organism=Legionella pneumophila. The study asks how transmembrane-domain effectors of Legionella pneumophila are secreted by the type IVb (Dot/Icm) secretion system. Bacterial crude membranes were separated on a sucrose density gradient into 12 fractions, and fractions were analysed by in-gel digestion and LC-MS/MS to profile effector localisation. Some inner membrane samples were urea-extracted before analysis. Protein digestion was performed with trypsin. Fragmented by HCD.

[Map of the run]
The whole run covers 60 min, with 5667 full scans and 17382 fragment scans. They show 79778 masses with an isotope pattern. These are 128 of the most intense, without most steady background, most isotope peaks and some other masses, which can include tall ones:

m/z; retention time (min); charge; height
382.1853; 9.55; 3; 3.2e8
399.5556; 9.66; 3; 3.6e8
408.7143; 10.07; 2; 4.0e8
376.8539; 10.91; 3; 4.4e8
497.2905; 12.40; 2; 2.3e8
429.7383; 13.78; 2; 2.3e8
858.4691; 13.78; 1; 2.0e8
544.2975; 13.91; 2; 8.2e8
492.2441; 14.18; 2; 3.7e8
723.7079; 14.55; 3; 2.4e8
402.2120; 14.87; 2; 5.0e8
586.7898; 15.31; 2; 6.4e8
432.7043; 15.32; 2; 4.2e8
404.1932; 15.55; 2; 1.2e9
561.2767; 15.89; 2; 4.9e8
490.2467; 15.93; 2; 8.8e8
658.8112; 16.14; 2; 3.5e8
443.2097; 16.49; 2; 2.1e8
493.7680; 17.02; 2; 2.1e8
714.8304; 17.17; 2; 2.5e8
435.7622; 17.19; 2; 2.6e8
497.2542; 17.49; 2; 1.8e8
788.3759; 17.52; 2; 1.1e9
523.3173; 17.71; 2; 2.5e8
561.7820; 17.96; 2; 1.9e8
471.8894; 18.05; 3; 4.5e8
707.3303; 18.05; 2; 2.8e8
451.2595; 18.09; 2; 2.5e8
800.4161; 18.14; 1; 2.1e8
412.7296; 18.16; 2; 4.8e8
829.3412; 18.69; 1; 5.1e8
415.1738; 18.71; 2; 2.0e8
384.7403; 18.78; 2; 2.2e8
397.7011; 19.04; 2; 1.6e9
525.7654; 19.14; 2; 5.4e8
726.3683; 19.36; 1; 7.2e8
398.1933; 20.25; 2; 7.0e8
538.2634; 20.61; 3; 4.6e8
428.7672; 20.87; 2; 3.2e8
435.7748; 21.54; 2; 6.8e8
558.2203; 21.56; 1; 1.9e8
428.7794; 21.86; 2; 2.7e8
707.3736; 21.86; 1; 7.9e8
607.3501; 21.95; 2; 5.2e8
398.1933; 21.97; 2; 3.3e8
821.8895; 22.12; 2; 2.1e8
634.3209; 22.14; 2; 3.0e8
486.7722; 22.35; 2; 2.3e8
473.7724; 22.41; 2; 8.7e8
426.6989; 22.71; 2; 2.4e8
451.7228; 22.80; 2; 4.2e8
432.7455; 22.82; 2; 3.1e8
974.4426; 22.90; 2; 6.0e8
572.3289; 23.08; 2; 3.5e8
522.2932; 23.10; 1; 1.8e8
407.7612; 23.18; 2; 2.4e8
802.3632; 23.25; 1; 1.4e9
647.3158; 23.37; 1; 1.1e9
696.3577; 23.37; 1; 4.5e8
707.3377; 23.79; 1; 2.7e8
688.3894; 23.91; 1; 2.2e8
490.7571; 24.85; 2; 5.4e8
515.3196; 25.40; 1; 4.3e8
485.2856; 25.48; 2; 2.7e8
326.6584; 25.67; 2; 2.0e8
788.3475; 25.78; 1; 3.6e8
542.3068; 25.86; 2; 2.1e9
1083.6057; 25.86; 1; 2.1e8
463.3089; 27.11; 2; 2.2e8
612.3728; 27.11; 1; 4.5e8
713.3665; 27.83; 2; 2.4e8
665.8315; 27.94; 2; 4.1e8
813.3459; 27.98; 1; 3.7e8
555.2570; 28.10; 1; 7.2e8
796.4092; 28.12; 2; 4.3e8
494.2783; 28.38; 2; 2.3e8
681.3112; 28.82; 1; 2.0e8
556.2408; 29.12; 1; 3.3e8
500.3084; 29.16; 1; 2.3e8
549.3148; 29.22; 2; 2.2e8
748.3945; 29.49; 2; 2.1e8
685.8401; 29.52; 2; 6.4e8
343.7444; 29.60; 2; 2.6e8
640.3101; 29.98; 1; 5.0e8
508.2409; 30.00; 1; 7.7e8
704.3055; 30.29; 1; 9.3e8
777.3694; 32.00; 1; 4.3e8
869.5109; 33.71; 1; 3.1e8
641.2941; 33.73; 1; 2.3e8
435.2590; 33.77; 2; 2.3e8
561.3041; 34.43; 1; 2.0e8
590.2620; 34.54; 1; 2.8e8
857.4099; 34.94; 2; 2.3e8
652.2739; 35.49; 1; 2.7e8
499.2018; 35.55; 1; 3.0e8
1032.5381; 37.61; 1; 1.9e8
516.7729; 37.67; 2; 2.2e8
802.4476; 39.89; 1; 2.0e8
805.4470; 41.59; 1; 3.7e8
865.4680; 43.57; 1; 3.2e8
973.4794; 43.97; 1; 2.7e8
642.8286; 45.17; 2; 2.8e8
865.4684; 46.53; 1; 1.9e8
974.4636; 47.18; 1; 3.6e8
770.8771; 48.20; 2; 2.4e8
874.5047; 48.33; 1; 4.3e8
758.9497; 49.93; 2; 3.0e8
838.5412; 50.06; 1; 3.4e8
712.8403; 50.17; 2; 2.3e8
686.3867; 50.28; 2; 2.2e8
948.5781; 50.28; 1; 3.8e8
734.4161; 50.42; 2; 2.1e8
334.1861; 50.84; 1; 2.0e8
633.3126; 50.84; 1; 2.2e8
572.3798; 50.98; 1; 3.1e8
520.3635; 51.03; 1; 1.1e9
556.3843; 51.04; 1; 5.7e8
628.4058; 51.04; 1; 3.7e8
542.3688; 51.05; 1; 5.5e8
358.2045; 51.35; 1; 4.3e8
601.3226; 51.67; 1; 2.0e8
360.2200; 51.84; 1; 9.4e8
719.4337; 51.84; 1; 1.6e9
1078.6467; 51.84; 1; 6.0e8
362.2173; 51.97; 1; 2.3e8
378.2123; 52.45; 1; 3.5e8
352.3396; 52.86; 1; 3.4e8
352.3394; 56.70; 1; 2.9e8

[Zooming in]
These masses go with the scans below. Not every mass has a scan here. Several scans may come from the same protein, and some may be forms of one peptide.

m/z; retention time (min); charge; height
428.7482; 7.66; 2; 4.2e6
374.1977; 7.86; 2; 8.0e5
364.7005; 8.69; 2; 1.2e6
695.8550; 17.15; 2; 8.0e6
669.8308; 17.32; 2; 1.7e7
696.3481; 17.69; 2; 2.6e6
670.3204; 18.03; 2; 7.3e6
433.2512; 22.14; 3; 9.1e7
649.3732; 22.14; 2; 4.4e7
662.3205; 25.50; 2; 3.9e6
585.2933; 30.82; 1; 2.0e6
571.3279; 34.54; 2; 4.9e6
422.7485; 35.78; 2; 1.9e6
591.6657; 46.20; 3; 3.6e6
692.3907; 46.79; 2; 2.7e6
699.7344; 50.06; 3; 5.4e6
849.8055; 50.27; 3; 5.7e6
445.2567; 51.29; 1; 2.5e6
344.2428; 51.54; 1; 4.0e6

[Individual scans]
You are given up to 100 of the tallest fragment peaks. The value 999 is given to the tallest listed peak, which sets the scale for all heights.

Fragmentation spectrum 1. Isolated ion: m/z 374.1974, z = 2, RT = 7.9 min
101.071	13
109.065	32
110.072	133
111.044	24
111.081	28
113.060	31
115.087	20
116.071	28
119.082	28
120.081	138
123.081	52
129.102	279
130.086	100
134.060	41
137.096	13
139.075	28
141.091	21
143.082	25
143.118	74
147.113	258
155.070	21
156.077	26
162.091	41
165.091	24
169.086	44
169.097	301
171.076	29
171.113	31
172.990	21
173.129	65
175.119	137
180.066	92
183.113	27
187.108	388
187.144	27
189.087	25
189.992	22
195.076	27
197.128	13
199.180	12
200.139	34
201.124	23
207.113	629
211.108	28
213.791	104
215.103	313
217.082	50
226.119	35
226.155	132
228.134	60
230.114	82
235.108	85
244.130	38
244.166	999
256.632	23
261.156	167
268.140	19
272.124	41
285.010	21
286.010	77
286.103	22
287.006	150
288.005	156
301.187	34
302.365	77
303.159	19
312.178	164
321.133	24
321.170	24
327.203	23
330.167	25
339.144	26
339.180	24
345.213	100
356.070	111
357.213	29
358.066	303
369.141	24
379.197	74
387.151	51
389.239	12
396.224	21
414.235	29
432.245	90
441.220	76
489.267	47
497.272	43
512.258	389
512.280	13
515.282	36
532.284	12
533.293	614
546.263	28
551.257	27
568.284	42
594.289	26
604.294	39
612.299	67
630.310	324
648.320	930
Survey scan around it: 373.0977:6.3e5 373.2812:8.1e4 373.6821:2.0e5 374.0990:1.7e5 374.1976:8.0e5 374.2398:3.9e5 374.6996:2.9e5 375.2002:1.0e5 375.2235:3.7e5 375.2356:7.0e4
Suggested sequence: VDTSTPK (0.99)
From: Uncharacterized protein (JBJ86_15540, A0AAN5T2N2)
Labelled peaks:
147.113 → y1+
244.166 → y2+
345.213 → y3+
432.245 → y4+
533.293 → y5+
648.320 → y6+
215.103 → b2+
129.102 → y1-H2O+
130.086 → y1-NH3+
226.155 → y2-H2O+
327.203 → y3-H2O+
414.235 → y4-H2O+
515.282 → y5-H2O+
630.310 → y6-H2O+
187.108 → a2+
171.076 → TS-H2O internal
189.087 → TS internal
217.082 → DT internal

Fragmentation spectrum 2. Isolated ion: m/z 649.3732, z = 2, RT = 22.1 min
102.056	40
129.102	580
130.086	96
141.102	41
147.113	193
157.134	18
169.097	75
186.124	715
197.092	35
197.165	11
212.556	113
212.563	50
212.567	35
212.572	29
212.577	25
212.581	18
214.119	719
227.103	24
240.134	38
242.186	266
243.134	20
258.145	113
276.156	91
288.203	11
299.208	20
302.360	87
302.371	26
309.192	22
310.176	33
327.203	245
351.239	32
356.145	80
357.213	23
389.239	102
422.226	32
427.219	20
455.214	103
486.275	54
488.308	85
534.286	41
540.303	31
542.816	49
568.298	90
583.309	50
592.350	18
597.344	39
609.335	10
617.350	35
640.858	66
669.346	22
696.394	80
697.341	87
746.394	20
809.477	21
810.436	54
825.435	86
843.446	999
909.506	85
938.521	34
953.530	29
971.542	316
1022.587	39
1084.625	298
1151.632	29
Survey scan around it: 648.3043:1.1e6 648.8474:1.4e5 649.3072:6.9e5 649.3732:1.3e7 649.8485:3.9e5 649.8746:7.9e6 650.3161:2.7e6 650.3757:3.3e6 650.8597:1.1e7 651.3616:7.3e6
Suggested sequence: NVLKPEEVLEK (0.99)
From: Uncharacterized protein (JBJ86_15540, A0AAN5T2N2)
Labelled peaks:
147.113 → y1+
276.156 → y2+
389.239 → y3+
488.308 → y4+
617.350 → y5+
746.394 → y6+
843.446 → y7+
422.226 → y7++
971.542 → y8+
486.275 → y8++
1084.625 → y9+
542.816 → y9++
592.350 → y10++
214.119 → b2+
327.203 → b3+
810.436 → b7+
909.506 → b8+
1022.587 → b9+
1151.632 → b10+
129.102 → y1-H2O+
130.086 → y1-NH3+
258.145 → y2-H2O+
825.435 → y7-H2O+
953.530 → y8-H2O+
197.092 → b2-NH3+
309.192 → b3-H2O+
310.176 → b3-NH3+
186.124 → a2+
299.208 → a3+
640.858 → parent-NH3++
227.103 → PE internal
242.186 → LK internal
243.134 → LE internal
356.145 → PEE internal
455.214 → PEEV internal
568.298 → PEEVL internal
697.341 → PEEVLE internal
102.056 → imm E

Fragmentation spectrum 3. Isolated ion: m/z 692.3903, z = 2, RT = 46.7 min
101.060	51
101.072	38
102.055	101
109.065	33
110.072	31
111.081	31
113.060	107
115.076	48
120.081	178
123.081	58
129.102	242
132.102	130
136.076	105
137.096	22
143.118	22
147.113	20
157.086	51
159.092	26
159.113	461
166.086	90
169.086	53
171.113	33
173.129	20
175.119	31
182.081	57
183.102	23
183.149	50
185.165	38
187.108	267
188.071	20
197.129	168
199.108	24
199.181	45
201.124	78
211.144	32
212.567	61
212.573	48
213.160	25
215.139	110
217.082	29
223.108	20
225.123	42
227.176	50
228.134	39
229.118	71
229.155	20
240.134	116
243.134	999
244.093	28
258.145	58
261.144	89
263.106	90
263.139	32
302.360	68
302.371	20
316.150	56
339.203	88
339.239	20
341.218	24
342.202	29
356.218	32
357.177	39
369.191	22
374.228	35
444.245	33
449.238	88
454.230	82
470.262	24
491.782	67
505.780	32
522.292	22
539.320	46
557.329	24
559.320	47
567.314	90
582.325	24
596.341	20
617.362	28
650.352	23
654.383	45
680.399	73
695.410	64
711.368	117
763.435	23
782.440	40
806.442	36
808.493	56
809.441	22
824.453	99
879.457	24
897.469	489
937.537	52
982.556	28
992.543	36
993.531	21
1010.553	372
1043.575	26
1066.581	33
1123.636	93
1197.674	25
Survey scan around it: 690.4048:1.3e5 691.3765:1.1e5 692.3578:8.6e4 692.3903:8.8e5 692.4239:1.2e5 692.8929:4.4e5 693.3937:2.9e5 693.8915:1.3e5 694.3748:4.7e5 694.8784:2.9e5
Suggested sequence: SVEKPIQDLLEL (0.90) / SVEKIPQDLLEL (0.10)
Two adjacent residues could be the other way round.
From: Uncharacterized protein (JBJ86_15540, A0AAN5T2N2)
Labelled peaks (top candidate):
132.102 → y1+
261.144 → y2+
374.228 → y3+
1197.674 → y10+
187.108 → b2+
316.150 → b3+
444.245 → b4+
654.383 → b6+
782.440 → b7+
897.469 → b8+
449.238 → b8++
1010.553 → b9+
505.780 → b9++
1123.636 → b10+
243.134 → y2-H2O+
356.218 → y3-H2O+
879.457 → b8-H2O+
992.543 → b9-H2O+
993.531 → b9-NH3+
159.113 → a2+
982.556 → a9+
183.149 → PI-CO internal
199.181 → LL-CO internal
201.124 → VE-CO internal
211.144 → PI internal
227.176 → LL internal
229.118 → VE internal
240.134 → EK-H2O internal
244.093 → QD internal
258.145 → EK internal
339.203 → PIQ internal
339.239 → KPI internal
342.202 → DLL internal
357.177 → IQD internal
454.230 → PIQD internal
470.262 → IQDL internal
567.314 → PIQDL internal
680.399 → PIQDLL internal
101.072 → imm Q
102.055 → imm E

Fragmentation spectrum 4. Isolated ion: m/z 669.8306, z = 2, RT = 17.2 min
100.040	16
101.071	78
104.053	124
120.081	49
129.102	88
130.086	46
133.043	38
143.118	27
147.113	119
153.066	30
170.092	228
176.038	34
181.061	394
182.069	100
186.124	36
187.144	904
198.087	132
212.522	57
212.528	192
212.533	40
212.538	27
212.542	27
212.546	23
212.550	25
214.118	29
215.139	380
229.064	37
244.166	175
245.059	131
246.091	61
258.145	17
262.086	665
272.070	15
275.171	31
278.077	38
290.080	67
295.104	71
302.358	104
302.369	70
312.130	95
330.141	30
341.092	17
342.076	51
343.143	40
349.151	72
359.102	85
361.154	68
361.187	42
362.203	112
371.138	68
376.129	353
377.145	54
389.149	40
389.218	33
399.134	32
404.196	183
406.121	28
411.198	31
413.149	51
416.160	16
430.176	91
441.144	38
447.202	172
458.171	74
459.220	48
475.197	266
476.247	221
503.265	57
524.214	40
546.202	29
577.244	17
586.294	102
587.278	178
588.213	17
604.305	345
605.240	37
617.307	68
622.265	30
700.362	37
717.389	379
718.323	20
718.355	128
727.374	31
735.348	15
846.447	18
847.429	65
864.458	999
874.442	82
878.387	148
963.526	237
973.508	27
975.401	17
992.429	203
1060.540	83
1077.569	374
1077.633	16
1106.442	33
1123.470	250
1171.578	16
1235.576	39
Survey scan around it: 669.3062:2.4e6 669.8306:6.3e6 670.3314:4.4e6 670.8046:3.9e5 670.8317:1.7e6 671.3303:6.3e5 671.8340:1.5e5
Suggested sequence: NM[+15.9949]NVFIQNSQK (0.99)
From: Uncharacterized protein (JBJ86_15540, A0AAN5T2N2)
Labelled peaks:
147.113 → y1+
275.171 → y2+
362.203 → y3+
476.247 → y4+
604.305 → y5+
717.389 → y6+
864.458 → y7+
963.526 → y8+
1077.569 → y9+
262.086 → b2+
376.129 → b3+
475.197 → b4+
622.265 → b5+
735.348 → b6+
129.102 → y1-H2O+
130.086 → y1-NH3+
258.145 → y2-NH3+
459.220 → y4-NH3+
586.294 → y5-H2O+
587.278 → y5-NH3+
700.362 → y6-NH3+
846.447 → y7-H2O+
847.429 → y7-NH3+
1060.540 → y9-NH3+
198.087 → b2-CH4SO+
245.059 → b2-NH3+
312.130 → b3-CH4SO+
359.102 → b3-NH3+
411.198 → b4-CH4SO+
458.171 → b4-NH3+
605.240 → b5-NH3+
718.323 → b6-NH3+
447.202 → a4+
186.124 → NV-CO internal
214.118 → NV internal
330.141 → QNS internal
361.154 → M[+15.9949]NV internal
361.187 → NVF internal
389.218 → FIQ internal
503.265 → FIQN internal
101.071 → imm Q
104.053 → imm M
120.081 → imm F

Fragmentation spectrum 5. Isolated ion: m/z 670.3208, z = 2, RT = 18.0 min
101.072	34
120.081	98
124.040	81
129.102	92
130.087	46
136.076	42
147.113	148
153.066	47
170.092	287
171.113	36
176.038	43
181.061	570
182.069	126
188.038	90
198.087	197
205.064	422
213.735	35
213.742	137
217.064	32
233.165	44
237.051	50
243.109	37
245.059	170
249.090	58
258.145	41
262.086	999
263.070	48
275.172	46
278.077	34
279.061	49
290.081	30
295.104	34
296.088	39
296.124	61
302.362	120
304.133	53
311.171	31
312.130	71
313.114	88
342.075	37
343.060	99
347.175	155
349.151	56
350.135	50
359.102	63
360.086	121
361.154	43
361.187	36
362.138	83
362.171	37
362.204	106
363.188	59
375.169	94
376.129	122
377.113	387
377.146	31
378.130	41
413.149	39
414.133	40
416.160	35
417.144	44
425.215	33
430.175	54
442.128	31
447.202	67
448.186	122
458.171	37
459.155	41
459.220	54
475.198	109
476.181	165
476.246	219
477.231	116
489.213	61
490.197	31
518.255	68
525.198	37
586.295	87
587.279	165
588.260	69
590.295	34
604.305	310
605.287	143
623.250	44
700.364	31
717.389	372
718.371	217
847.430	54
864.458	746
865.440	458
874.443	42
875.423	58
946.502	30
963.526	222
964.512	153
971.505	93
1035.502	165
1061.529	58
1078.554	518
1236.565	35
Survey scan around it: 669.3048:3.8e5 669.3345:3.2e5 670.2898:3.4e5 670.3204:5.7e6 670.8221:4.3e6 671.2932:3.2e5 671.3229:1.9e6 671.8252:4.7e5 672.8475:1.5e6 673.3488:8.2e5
Against scan 4, the neutral mass is about 0.98 Da heavier. The peaks in common include scan 4's y1+, y2+, y3+, y4+, y5+, y6+, y7+ and y8+. Shifted by that mass: that scan's b3+ to 377.113, b4+ to 476.181, b5+ to 623.250, y9+ to 1078.554.
Suggested sequence: NM[+15.9949]N[+0.9840]VFIQNSQK (0.99)
From: Uncharacterized protein (JBJ86_15540, A0AAN5T2N2)
Labelled peaks:
147.113 → y1+
275.172 → y2+
362.204 → y3+
476.246 → y4+
604.305 → y5+
717.389 → y6+
864.458 → y7+
963.526 → y8+
1078.554 → y9+
262.086 → b2+
377.113 → b3+
476.181 → b4+
623.250 → b5+
129.102 → y1-H2O+
130.087 → y1-NH3+
258.145 → y2-NH3+
459.220 → y4-NH3+
586.295 → y5-H2O+
587.279 → y5-NH3+
700.364 → y6-NH3+
847.430 → y7-NH3+
946.502 → y8-NH3+
1061.529 → y9-NH3+
198.087 → b2-CH4SO+
245.059 → b2-NH3+
313.114 → b3-CH4SO+
359.102 → b3-H2O+
360.086 → b3-NH3+
458.171 → b4-H2O+
459.155 → b4-NH3+
448.186 → a4+
243.109 → QN internal
263.070 → M[+15.9949]N[+0.9840] internal
362.138 → M[+15.9949]N[+0.9840]V internal
362.171 → N[+0.9840]VF internal
101.072 → imm Q
120.081 → imm F

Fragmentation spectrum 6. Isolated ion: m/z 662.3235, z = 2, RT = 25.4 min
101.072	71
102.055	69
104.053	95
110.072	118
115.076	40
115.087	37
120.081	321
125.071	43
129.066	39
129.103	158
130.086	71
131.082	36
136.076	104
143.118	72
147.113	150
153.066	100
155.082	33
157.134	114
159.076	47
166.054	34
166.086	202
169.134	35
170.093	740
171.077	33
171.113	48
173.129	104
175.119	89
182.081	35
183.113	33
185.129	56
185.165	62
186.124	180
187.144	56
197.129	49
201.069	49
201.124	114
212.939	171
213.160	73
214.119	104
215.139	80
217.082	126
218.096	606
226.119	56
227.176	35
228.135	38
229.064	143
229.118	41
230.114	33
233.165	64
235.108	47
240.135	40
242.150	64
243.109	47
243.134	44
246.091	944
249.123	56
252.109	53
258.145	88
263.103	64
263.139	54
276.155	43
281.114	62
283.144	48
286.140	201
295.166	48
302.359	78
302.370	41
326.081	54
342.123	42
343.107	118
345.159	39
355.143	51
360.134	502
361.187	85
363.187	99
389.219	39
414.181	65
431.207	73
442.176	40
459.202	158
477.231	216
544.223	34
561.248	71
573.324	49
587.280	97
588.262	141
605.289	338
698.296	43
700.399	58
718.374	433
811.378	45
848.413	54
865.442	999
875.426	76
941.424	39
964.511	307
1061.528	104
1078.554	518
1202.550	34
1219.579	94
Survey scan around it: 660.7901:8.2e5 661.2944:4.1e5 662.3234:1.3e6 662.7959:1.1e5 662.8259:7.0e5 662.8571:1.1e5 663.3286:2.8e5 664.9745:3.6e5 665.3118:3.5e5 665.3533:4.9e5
Against scan 5, this peptide measures about 15.99 Da lighter. The peaks in common include scan 5's y1+ and y9+. Shifted by that mass: that scan's b2+ to 246.091.
Suggested sequence: NMNVFIQNSQ[+0.9840]K (0.99)
From: Uncharacterized protein (JBJ86_15540, A0AAN5T2N2)
Labelled peaks:
147.113 → y1+
276.155 → y2+
363.187 → y3+
477.231 → y4+
605.289 → y5+
718.374 → y6+
865.442 → y7+
964.511 → y8+
1078.554 → y9+
246.091 → b2+
360.134 → b3+
459.202 → b4+
129.103 → y1-H2O+
130.086 → y1-NH3+
258.145 → y2-H2O+
587.280 → y5-H2O+
848.413 → y7-NH3+
1061.528 → y9-NH3+
229.064 → b2-NH3+
342.123 → b3-H2O+
343.107 → b3-NH3+
442.176 → b4-NH3+
588.262 → b5-H2O+
218.096 → a2+
431.207 → a4+
186.124 → NV-CO internal
214.119 → NV internal
217.082 → SQ[+0.9840] internal
242.150 → IQ internal
243.109 → QN internal
345.159 → MNV internal
361.187 → NVF internal
389.219 → FIQ internal
101.072 → imm Q
104.053 → imm M
120.081 → imm F

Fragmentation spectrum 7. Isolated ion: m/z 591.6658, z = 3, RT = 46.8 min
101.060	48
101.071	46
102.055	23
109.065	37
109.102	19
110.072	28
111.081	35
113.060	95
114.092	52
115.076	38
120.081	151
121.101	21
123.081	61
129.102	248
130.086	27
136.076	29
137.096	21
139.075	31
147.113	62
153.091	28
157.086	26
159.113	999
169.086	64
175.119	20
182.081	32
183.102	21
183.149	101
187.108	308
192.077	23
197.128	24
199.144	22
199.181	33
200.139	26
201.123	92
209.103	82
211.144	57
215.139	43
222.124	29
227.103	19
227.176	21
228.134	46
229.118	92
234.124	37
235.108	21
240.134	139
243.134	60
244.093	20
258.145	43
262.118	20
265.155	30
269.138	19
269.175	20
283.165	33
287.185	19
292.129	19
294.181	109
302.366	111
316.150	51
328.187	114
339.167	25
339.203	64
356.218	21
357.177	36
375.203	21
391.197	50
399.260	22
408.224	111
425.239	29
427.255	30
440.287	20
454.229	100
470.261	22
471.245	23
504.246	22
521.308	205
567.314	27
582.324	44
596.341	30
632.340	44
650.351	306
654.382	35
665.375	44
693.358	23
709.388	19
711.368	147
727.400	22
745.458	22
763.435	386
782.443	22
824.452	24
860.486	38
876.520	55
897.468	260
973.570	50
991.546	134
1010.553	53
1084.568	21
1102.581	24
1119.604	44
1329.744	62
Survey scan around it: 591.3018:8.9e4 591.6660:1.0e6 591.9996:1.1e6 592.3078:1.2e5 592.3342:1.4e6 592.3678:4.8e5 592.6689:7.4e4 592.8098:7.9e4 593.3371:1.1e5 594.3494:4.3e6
Compared with scan 3, this peptide measures about 389.21 Da heavier. Shared peaks include that scan's b2+, b3+, b6+, b7+, b8+ and b9+. Moved by the same mass: that scan's y1+ to 521.308 (y4+ here), y2+ to 650.351 (y5+ here), y3+ to 763.435 (y6+ here).
Suggested sequence: SVEKPIQDLLELNFK (0.99)
From: Uncharacterized protein (JBJ86_15540, A0AAN5T2N2)
Labelled peaks:
147.113 → y1+
294.181 → y2+
408.224 → y3+
521.308 → y4+
650.351 → y5+
763.435 → y6+
876.520 → y7+
991.546 → y8+
1119.604 → y9+
1329.744 → y11+
665.375 → y11++
187.108 → b2+
316.150 → b3+
654.382 → b6+
782.443 → b7+
897.468 → b8+
1010.553 → b9+
129.102 → y1-H2O+
130.086 → y1-NH3+
391.197 → y3-NH3+
632.340 → y5-H2O+
1102.581 → y9-NH3+
159.113 → a2+
183.149 → PI-CO internal
199.181 → LL-CO internal
200.139 → LN-CO internal
201.123 → VE-CO internal
211.144 → PI internal
215.139 → LE-CO internal
227.176 → LL internal
228.134 → LN internal
229.118 → VE internal
234.124 → NF-CO internal
240.134 → EK-H2O internal
243.134 → LE internal
244.093 → QD internal
258.145 → EK internal
262.118 → NF internal
339.203 → PIQ internal
356.218 → LLE internal
357.177 → IQD internal
375.203 → LNF internal
454.229 → PIQD internal
470.261 → IQDL internal
471.245 → DLLE internal
504.246 → ELNF internal
567.314 → PIQDL internal
101.071 → imm Q
102.055 → imm E
120.081 → imm F

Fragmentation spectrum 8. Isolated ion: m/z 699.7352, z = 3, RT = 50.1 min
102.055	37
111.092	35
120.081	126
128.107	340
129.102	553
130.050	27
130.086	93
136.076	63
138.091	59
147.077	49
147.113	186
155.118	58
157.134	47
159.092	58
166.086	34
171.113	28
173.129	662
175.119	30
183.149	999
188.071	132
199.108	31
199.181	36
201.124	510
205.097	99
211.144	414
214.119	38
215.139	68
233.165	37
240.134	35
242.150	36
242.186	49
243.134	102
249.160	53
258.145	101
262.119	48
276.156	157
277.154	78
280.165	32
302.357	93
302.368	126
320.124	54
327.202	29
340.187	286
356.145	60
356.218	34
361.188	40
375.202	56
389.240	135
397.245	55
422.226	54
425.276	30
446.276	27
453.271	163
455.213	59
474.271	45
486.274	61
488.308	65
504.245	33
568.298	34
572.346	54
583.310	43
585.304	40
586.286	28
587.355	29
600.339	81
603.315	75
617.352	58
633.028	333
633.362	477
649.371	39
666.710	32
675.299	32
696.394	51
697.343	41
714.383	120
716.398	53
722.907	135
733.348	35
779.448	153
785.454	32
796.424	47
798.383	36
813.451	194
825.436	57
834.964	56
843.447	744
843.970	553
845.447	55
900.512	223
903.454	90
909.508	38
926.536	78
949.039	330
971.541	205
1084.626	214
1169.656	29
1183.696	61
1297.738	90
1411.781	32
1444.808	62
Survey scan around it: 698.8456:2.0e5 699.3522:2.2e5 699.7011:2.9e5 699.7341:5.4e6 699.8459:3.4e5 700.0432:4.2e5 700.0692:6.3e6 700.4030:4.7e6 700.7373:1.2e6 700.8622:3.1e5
Compared with scan 2, the neutral mass is about 799.45 Da heavier. The peaks in common include that scan's y3+, y4+, y5+, y7+, y7++, y8+, y8++ and y9+.
Suggested sequence: VTPIELFNVLKPEEVLEK (0.99)
From: Uncharacterized protein (JBJ86_15540, A0AAN5T2N2)
Labelled peaks:
147.113 → y1+
276.156 → y2+
389.240 → y3+
488.308 → y4+
617.352 → y5+
843.447 → y7+
422.226 → y7++
971.541 → y8+
486.274 → y8++
1084.626 → y9+
1183.696 → y10+
1297.738 → y11+
649.371 → y11++
1444.808 → y12+
722.907 → y12++
779.448 → y13++
843.970 → y14++
900.512 → y15++
949.039 → y16++
633.028 → y16+++
666.710 → y17+++
201.124 → b2+
129.102 → y1-H2O+
130.086 → y1-NH3+
258.145 → y2-H2O+
825.436 → y7-H2O+
834.964 → y14-H2O++
280.165 → b3-H2O+
173.129 → a2+
171.113 → TP-CO internal
183.149 → PI-CO internal
199.108 → TP internal
211.144 → PI internal
214.119 → NV internal
215.139 → IE-CO internal
242.186 → LK internal
243.134 → IE internal
262.119 → FN internal
327.202 → NVL internal
340.187 → PIE internal
356.145 → PEE internal
356.218 → IEL internal
361.188 → FNV internal
375.202 → LFN internal
453.271 → PIEL internal
455.213 → PEEV internal
474.271 → LFNV internal
504.245 → ELFN internal
568.298 → PEEVL internal
600.339 → PIELF internal
697.343 → PEEVLE internal
714.383 → PIELFN internal
102.055 → imm E
120.081 → imm F
633.362 → y16+++ isotope

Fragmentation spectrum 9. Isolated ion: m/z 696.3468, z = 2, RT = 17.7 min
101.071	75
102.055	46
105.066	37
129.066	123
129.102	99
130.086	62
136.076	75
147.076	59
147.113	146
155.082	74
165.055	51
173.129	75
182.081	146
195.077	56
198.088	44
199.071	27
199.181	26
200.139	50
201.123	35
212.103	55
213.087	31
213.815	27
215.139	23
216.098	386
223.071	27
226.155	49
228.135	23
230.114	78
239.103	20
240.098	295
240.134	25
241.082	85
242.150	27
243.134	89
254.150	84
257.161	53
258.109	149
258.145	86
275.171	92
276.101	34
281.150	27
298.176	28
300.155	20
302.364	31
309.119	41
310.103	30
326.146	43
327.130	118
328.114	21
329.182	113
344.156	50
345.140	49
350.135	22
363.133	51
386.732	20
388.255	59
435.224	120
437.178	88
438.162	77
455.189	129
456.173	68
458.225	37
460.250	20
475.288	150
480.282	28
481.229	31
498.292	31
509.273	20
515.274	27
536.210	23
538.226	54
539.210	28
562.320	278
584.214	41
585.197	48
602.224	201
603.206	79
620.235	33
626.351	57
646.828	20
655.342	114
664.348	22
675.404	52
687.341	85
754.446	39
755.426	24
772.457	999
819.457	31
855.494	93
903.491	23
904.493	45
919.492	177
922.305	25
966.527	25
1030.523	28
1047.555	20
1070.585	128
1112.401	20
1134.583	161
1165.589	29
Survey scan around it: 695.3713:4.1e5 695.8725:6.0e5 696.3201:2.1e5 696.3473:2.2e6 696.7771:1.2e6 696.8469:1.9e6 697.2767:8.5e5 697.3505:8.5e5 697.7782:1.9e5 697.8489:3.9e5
Suggested sequence: QQ[+0.9840]SQM[+15.9949]PLSSLQK (0.75) / Q[+0.9840]QSQM[+15.9949]PLSSLQK (0.25)
The doubt is over which residue is modified.
From: Uncharacterized protein (JBJ86_15540, A0AAN5T2N2)
Labelled peaks (top candidate):
147.113 → y1+
275.171 → y2+
388.255 → y3+
475.288 → y4+
562.320 → y5+
675.404 → y6+
772.457 → y7+
386.732 → y7++
919.492 → y8+
460.250 → y8++
1047.555 → y9+
1134.583 → y10+
258.109 → b2+
345.140 → b3+
620.235 → b5+
129.102 → y1-H2O+
130.086 → y1-NH3+
257.161 → y2-H2O+
258.145 → y2-NH3+
754.446 → y7-H2O+
755.426 → y7-NH3+
855.494 → y8-CH4SO+
1030.523 → y9-NH3+
515.274 → y9-H2O++
1070.585 → y10-CH4SO+
240.098 → b2-H2O+
241.082 → b2-NH3+
327.130 → b3-H2O+
328.114 → b3-NH3+
455.189 → b4-H2O+
456.173 → b4-NH3+
602.224 → b5-H2O+
603.206 → b5-NH3+
101.071 → a1+
230.114 → a2+
664.348 → parent-CH4SO++
687.341 → parent-H2O++
173.129 → LS-CO internal
198.088 → SQ-H2O internal
201.123 → LS internal
216.098 → SQ internal
242.150 → LQ internal
276.101 → QM[+15.9949] internal
298.176 → PLS internal
329.182 → SLQ internal
363.133 → SQM[+15.9949] internal
498.292 → PLSSL internal
626.351 → PLSSLQ internal

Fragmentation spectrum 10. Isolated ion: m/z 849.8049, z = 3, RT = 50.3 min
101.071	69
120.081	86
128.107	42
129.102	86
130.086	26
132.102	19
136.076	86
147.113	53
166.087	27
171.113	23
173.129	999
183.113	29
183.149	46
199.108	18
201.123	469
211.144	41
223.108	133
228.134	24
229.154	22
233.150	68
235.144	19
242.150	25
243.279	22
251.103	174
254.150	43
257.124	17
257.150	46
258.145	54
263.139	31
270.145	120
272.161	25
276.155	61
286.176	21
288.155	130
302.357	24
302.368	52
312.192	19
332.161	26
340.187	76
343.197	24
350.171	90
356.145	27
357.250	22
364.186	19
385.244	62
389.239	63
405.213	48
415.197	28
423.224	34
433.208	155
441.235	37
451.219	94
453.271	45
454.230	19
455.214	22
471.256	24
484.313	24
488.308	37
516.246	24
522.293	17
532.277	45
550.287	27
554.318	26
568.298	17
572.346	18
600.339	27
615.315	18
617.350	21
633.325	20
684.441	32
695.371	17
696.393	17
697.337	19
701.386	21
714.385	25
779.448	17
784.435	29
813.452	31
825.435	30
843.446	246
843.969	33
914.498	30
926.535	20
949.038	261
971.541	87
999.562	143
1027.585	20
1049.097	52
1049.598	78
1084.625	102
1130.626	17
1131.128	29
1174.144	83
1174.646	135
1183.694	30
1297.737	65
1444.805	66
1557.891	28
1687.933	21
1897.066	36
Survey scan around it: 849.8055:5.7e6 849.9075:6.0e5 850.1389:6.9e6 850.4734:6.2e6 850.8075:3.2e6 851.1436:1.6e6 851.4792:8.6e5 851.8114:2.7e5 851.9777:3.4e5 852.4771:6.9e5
Relative to scan 8, the neutral mass is about 450.21 Da heavier. The peaks in common include that scan's y8+, y9+, y10+, y11+, y12+, y13++, y14++ and y16++.
Suggested sequence: TVSYVTPIELFNVLKPEEVLEK (0.99)
From: Uncharacterized protein (JBJ86_15540, A0AAN5T2N2)
Labelled peaks:
147.113 → y1+
276.155 → y2+
389.239 → y3+
488.308 → y4+
617.350 → y5+
843.446 → y7+
971.541 → y8+
1084.625 → y9+
1183.694 → y10+
1297.737 → y11+
1444.805 → y12+
1557.891 → y13+
779.448 → y13++
843.969 → y14++
1897.066 → y16+
949.038 → y16++
999.562 → y17++
1049.097 → y18++
1130.626 → y19++
1174.144 → y20++
201.123 → b2+
288.155 → b3+
451.219 → b4+
550.287 → b5+
129.102 → y1-H2O+
130.086 → y1-NH3+
258.145 → y2-H2O+
825.435 → y7-H2O+
183.113 → b2-H2O+
270.145 → b3-H2O+
433.208 → b4-H2O+
532.277 → b5-H2O+
633.325 → b6-H2O+
1687.933 → b15-NH3+
173.129 → a2+
423.224 → a4+
522.293 → a5+
171.113 → TP-CO internal
183.149 → PI-CO internal
199.108 → TP internal
211.144 → PI internal
223.108 → SY-CO internal
235.144 → YV-CO internal
251.103 → SY internal
263.139 → YV internal
312.192 → TPI internal
332.161 → VSY-H2O internal
340.187 → PIE internal
350.171 → VSY internal
356.145 → PEE internal
364.186 → YVT internal
441.235 → TPIE internal
453.271 → PIEL internal
455.214 → PEEV internal
568.298 → PEEVL internal
600.339 → PIELF internal
697.337 → PEEVLE internal
714.385 → PIELFN internal
120.081 → imm F
136.076 → imm Y
1049.598 → y18++ isotope
1131.128 → y19++ isotope
1174.646 → y20++ isotope

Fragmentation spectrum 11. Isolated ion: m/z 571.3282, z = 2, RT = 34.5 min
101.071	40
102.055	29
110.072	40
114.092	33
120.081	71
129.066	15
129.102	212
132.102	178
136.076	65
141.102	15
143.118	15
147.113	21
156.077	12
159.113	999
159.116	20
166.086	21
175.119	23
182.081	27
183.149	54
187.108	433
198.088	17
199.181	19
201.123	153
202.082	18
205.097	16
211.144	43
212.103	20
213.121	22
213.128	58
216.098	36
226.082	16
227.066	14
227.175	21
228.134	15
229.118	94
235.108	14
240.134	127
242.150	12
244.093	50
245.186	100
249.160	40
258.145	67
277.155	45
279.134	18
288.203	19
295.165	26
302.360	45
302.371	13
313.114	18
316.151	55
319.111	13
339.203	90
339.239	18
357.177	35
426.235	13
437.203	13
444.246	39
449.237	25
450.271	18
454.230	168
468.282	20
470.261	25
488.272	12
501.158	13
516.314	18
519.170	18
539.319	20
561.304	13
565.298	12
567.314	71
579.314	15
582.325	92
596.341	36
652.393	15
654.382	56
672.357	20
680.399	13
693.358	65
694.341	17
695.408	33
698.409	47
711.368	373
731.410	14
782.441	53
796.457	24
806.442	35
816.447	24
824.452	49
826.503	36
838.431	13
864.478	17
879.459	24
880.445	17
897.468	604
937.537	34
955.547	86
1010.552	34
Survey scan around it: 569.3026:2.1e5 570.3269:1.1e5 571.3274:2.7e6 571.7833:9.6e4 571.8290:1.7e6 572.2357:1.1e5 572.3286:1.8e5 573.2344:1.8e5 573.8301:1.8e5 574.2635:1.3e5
Compared with scan 3, this peptide measures about 242.12 Da lighter. Recurring here: scan 3's b3+, b4+, b6+, b7+, b8+, b8++, b9+ and y1+. Shifted by that mass: that scan's y10+ to 955.547 (y8+ here).
Suggested sequence: SVEKPIQDLL (0.99)
From: Uncharacterized protein (JBJ86_15540, A0AAN5T2N2)
Labelled peaks:
132.102 → y1+
245.186 → y2+
488.272 → y4+
698.409 → y6+
826.503 → y7+
955.547 → y8+
187.108 → b2+
316.151 → b3+
444.246 → b4+
654.382 → b6+
782.441 → b7+
897.468 → b8+
449.237 → b8++
1010.552 → b9+
114.092 → y1-H2O+
227.175 → y2-H2O+
470.261 → y4-H2O+
680.399 → y6-H2O+
937.537 → y8-H2O+
426.235 → b4-H2O+
879.459 → b8-H2O+
880.445 → b8-NH3+
159.113 → a2+
183.149 → PI-CO internal
201.123 → VE-CO internal
211.144 → PI internal
216.098 → QD-CO internal
229.118 → VE internal
240.134 → EK-H2O internal
242.150 → IQ internal
244.093 → QD internal
258.145 → EK internal
339.203 → PIQ internal
339.239 → KPI internal
357.177 → IQD internal
454.230 → PIQD internal
468.282 → EKPI internal
567.314 → PIQDL internal
101.071 → imm Q
102.055 → imm E

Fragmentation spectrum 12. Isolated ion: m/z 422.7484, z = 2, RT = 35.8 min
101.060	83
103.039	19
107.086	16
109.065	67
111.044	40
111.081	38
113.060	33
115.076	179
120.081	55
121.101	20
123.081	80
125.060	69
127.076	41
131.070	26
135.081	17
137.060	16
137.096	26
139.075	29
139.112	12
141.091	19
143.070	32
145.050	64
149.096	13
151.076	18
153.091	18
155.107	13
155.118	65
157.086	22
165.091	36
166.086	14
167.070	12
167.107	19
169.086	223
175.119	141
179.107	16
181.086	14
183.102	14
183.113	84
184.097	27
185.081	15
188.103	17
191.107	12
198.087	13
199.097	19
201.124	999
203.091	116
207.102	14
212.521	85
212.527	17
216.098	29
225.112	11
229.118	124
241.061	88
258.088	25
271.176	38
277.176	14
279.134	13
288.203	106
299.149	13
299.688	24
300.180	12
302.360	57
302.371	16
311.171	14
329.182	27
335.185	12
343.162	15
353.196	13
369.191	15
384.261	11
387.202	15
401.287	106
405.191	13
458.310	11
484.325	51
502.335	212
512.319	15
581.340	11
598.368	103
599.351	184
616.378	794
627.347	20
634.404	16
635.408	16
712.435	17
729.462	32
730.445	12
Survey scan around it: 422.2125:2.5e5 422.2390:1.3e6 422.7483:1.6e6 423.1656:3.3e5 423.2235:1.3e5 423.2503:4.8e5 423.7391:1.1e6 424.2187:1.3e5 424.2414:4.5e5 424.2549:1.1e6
Suggested sequence: DLNTLLR (0.99)
From: Uncharacterized protein (JBJ86_15540, A0AAN5T2N2)
Labelled peaks:
175.119 → y1+
288.203 → y2+
401.287 → y3+
502.335 → y4+
616.378 → y5+
729.462 → y6+
229.118 → b2+
343.162 → b3+
271.176 → y2-NH3+
384.261 → y3-NH3+
484.325 → y4-H2O+
598.368 → y5-H2O+
599.351 → y5-NH3+
299.688 → y5-H2O++
300.180 → y5-NH3++
712.435 → y6-NH3+
201.124 → a2+
188.103 → NT-CO internal
198.087 → NT-H2O internal
216.098 → NT internal
311.171 → LNT-H2O internal
329.182 → LNT internal

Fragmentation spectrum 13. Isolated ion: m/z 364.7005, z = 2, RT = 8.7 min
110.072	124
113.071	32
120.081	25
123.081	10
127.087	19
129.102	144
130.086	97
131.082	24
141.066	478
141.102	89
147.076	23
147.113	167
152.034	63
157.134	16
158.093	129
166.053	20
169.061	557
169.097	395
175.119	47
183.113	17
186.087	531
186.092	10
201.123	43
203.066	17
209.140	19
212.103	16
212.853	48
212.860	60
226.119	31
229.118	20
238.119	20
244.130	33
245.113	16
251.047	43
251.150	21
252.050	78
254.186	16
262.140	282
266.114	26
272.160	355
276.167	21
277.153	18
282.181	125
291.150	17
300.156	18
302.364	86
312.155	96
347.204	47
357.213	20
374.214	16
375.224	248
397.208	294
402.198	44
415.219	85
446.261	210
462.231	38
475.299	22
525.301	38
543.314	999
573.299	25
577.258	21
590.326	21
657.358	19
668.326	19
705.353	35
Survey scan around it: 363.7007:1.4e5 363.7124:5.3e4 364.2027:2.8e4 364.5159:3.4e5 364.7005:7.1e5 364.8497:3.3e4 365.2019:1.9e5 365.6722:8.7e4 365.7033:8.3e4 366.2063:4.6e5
Suggested sequence: ANPAIDK (0.99)
From: Uncharacterized protein (JBJ86_15540, A0AAN5T2N2)
Labelled peaks:
147.113 → y1+
262.140 → y2+
375.224 → y3+
446.261 → y4+
543.314 → y5+
272.160 → y5++
657.358 → y6+
186.087 → b2+
129.102 → y1-H2O+
130.086 → y1-NH3+
244.130 → y2-H2O+
245.113 → y2-NH3+
357.213 → y3-H2O+
525.301 → y5-H2O+
169.061 → b2-NH3+
266.114 → b3-NH3+
158.093 → a2+
141.102 → PA-CO internal
169.097 → PA internal
201.123 → ID-CO internal
212.103 → NP internal
229.118 → ID internal
282.181 → PAI internal
300.156 → AID internal
397.208 → PAID internal

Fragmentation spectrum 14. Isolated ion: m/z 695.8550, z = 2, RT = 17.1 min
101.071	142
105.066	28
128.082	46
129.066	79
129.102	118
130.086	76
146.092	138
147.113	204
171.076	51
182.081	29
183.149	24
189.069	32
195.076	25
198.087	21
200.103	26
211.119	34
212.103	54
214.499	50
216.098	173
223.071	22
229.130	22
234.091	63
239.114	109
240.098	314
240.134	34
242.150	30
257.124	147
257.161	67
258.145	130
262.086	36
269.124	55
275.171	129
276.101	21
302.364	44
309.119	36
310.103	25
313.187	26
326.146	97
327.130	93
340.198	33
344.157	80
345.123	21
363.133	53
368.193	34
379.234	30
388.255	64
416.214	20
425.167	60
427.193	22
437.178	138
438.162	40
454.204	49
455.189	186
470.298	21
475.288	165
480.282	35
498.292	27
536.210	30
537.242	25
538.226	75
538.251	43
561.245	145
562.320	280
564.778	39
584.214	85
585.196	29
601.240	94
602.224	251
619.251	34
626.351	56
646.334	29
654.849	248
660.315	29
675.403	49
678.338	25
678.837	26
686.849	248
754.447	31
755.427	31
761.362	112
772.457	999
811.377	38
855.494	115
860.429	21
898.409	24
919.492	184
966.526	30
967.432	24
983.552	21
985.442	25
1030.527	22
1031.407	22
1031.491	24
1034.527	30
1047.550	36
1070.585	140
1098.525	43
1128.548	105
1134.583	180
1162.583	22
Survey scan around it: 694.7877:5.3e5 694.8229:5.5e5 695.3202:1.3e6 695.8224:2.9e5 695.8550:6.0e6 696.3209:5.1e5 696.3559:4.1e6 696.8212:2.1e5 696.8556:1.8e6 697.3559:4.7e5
Suggested sequence: QQSQM[+15.9949]PLSSLQK (0.99)
From: Uncharacterized protein (JBJ86_15540, A0AAN5T2N2)
Labelled peaks:
147.113 → y1+
275.171 → y2+
388.255 → y3+
475.288 → y4+
562.320 → y5+
675.403 → y6+
772.457 → y7+
919.492 → y8+
1047.550 → y9+
1134.583 → y10+
257.124 → b2+
344.157 → b3+
619.251 → b5+
129.102 → y1-H2O+
130.086 → y1-NH3+
257.161 → y2-H2O+
258.145 → y2-NH3+
754.447 → y7-H2O+
755.427 → y7-NH3+
855.494 → y8-CH4SO+
983.552 → y9-CH4SO+
1030.527 → y9-NH3+
1070.585 → y10-CH4SO+
239.114 → b2-H2O+
240.098 → b2-NH3+
326.146 → b3-H2O+
327.130 → b3-NH3+
454.204 → b4-H2O+
455.189 → b4-NH3+
601.240 → b5-H2O+
602.224 → b5-NH3+
811.377 → b7-H2O+
898.409 → b8-H2O+
985.442 → b9-H2O+
1098.525 → b10-H2O+
101.071 → a1+
229.130 → a2+
686.849 → parent-H2O++
198.087 → QS-H2O internal
216.098 → QS internal
242.150 → LQ internal
276.101 → QM[+15.9949] internal
345.123 → SQM[+15.9949]-H2O internal
363.133 → SQM[+15.9949] internal
416.214 → SSLQ internal
498.292 → PLSSL internal
626.351 → PLSSLQ internal

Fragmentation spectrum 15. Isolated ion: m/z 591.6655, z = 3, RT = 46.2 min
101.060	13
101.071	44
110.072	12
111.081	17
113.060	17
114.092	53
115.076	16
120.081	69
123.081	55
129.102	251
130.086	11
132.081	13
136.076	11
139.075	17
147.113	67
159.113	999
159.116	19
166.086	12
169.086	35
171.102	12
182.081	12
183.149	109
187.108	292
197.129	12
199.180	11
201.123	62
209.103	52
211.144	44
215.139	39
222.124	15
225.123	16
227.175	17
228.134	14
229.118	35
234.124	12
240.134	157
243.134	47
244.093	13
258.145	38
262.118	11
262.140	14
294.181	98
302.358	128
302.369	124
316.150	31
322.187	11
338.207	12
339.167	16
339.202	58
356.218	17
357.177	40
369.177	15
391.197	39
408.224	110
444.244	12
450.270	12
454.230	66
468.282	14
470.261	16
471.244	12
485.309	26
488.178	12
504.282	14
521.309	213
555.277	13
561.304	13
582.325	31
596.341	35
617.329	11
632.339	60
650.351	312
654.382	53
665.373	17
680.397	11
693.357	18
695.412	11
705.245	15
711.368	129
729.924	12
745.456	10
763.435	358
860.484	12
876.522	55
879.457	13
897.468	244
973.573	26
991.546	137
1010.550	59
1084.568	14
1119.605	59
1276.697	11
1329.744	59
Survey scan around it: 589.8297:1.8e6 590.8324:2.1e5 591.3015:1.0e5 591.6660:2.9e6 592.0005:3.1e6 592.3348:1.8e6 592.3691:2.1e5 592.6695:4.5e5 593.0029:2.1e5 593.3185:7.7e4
Same precursor as scan 7. The peaks in common include that scan's y4+, y5+, y6+, y7+, y8+, y9+, y11+ and y11++.
Suggested sequence: SVEKPIQDLLELNFK (0.99)
From: Uncharacterized protein (JBJ86_15540, A0AAN5T2N2)
Labelled peaks:
147.113 → y1+
294.181 → y2+
408.224 → y3+
521.309 → y4+
650.351 → y5+
763.435 → y6+
876.522 → y7+
991.546 → y8+
1119.605 → y9+
1329.744 → y11+
665.373 → y11++
187.108 → b2+
316.150 → b3+
444.244 → b4+
654.382 → b6+
897.468 → b8+
1010.550 → b9+
129.102 → y1-H2O+
130.086 → y1-NH3+
391.197 → y3-NH3+
504.282 → y4-NH3+
632.339 → y5-H2O+
879.457 → b8-H2O+
159.113 → a2+
183.149 → PI-CO internal
199.180 → LL-CO internal
201.123 → VE-CO internal
211.144 → PI internal
215.139 → LE-CO internal
225.123 → LE-H2O internal
227.175 → LL internal
228.134 → LN internal
229.118 → VE internal
234.124 → NF-CO internal
240.134 → EK-H2O internal
243.134 → LE internal
244.093 → QD internal
258.145 → EK internal
262.118 → NF internal
338.207 → LLE-H2O internal
339.202 → PIQ internal
356.218 → LLE internal
357.177 → IQD internal
454.230 → PIQD internal
468.282 → EKPI internal
470.261 → IQDL internal
471.244 → DLLE internal
680.397 → PIQDLL internal
101.071 → imm Q
120.081 → imm F

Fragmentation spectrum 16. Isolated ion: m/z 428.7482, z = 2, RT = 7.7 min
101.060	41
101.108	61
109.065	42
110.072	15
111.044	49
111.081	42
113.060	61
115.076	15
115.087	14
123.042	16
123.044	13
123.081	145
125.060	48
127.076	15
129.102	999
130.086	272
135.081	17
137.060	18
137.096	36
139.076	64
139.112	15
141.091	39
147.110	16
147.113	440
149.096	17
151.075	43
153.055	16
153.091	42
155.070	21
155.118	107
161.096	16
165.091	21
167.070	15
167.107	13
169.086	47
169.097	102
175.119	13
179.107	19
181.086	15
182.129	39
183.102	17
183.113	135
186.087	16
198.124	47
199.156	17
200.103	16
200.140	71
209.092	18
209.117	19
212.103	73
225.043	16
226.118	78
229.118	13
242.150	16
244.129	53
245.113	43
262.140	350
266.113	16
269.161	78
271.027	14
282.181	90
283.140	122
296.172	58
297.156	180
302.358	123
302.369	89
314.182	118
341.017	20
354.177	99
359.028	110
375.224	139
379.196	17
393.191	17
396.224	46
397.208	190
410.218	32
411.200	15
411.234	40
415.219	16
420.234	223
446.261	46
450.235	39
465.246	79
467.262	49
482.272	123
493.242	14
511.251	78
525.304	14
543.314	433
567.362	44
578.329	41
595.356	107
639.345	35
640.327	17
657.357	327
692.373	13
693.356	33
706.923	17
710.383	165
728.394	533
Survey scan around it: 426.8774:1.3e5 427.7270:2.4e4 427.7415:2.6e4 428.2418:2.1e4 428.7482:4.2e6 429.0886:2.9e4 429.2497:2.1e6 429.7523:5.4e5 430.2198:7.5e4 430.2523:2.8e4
Compared with scan 13, the neutral mass is about 128.10 Da heavier. Recurring here: scan 13's y1+, y2+, y3+, y4+, y5+ and y6+. Moved by the same mass: scan 13's b2+ to 314.182 (b3+ here).
Suggested sequence: KANPAIDK (0.99)
From: Uncharacterized protein (JBJ86_15540, A0AAN5T2N2)
Labelled peaks:
147.113 → y1+
262.140 → y2+
375.224 → y3+
446.261 → y4+
543.314 → y5+
657.357 → y6+
728.394 → y7+
200.140 → b2+
314.182 → b3+
411.234 → b4+
482.272 → b5+
595.356 → b6+
710.383 → b7+
129.102 → y1-H2O+
130.086 → y1-NH3+
244.129 → y2-H2O+
245.113 → y2-NH3+
525.304 → y5-H2O+
639.345 → y6-H2O+
640.327 → y6-NH3+
182.129 → b2-H2O+
183.113 → b2-NH3+
296.172 → b3-H2O+
297.156 → b3-NH3+
465.246 → b5-NH3+
578.329 → b6-NH3+
692.373 → b7-H2O+
693.356 → b7-NH3+
101.108 → a1+
567.362 → a6+
420.234 → parent-NH3++
169.097 → PA internal
186.087 → AN internal
212.103 → NP internal
229.118 → ID internal
282.181 → PAI internal
283.140 → ANP internal
354.177 → ANPA internal
396.224 → NPAI internal
397.208 → PAID internal

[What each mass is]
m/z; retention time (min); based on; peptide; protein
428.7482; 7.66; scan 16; KANPAIDK; Uncharacterized protein (A0AAN5T2N2)
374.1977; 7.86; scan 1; VDTSTPK; Uncharacterized protein (A0AAN5T2N2)
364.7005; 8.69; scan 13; ANPAIDK; Uncharacterized protein (A0AAN5T2N2)
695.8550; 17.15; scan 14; QQSQM[+15.9949]PLSSLQK; Uncharacterized protein (A0AAN5T2N2)
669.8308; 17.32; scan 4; NM[+15.9949]NVFIQNSQK; Uncharacterized protein (A0AAN5T2N2)
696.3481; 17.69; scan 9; QQ[+0.9840]SQM[+15.9949]PLSSLQK (site uncertain); Uncharacterized protein (A0AAN5T2N2)
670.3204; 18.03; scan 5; NM[+15.9949]N[+0.9840]VFIQNSQK; Uncharacterized protein (A0AAN5T2N2)
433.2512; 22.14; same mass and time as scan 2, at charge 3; NVLKPEEVLEK; Uncharacterized protein (A0AAN5T2N2)
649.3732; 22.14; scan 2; NVLKPEEVLEK; Uncharacterized protein (A0AAN5T2N2)
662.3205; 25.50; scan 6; NMNVFIQNSQ[+0.9840]K; Uncharacterized protein (A0AAN5T2N2)
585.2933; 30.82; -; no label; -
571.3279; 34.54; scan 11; SVEKPIQDLL; Uncharacterized protein (A0AAN5T2N2)
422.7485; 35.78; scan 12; DLNTLLR; Uncharacterized protein (A0AAN5T2N2)
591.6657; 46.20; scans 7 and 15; SVEKPIQDLLELNFK; Uncharacterized protein (A0AAN5T2N2)
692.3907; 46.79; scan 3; SVEKPIQDLLEL; Uncharacterized protein (A0AAN5T2N2)
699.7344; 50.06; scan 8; VTPIELFNVLKPEEVLEK; Uncharacterized protein (A0AAN5T2N2)
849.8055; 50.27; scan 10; TVSYVTPIELFNVLKPEEVLEK; Uncharacterized protein (A0AAN5T2N2)
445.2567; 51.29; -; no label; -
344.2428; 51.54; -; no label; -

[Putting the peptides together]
- Scans 1, 2, 3, 4, 5, 6, 7, 8, 9, 10, 11, 12, 13, 14, 15 and 16: 12 peptides of Uncharacterized protein (JBJ86_15540, A0AAN5T2N2). These scans cover residues 17-38, 42-74, 105-112, 117-123 and 174-185 of its 220 residues.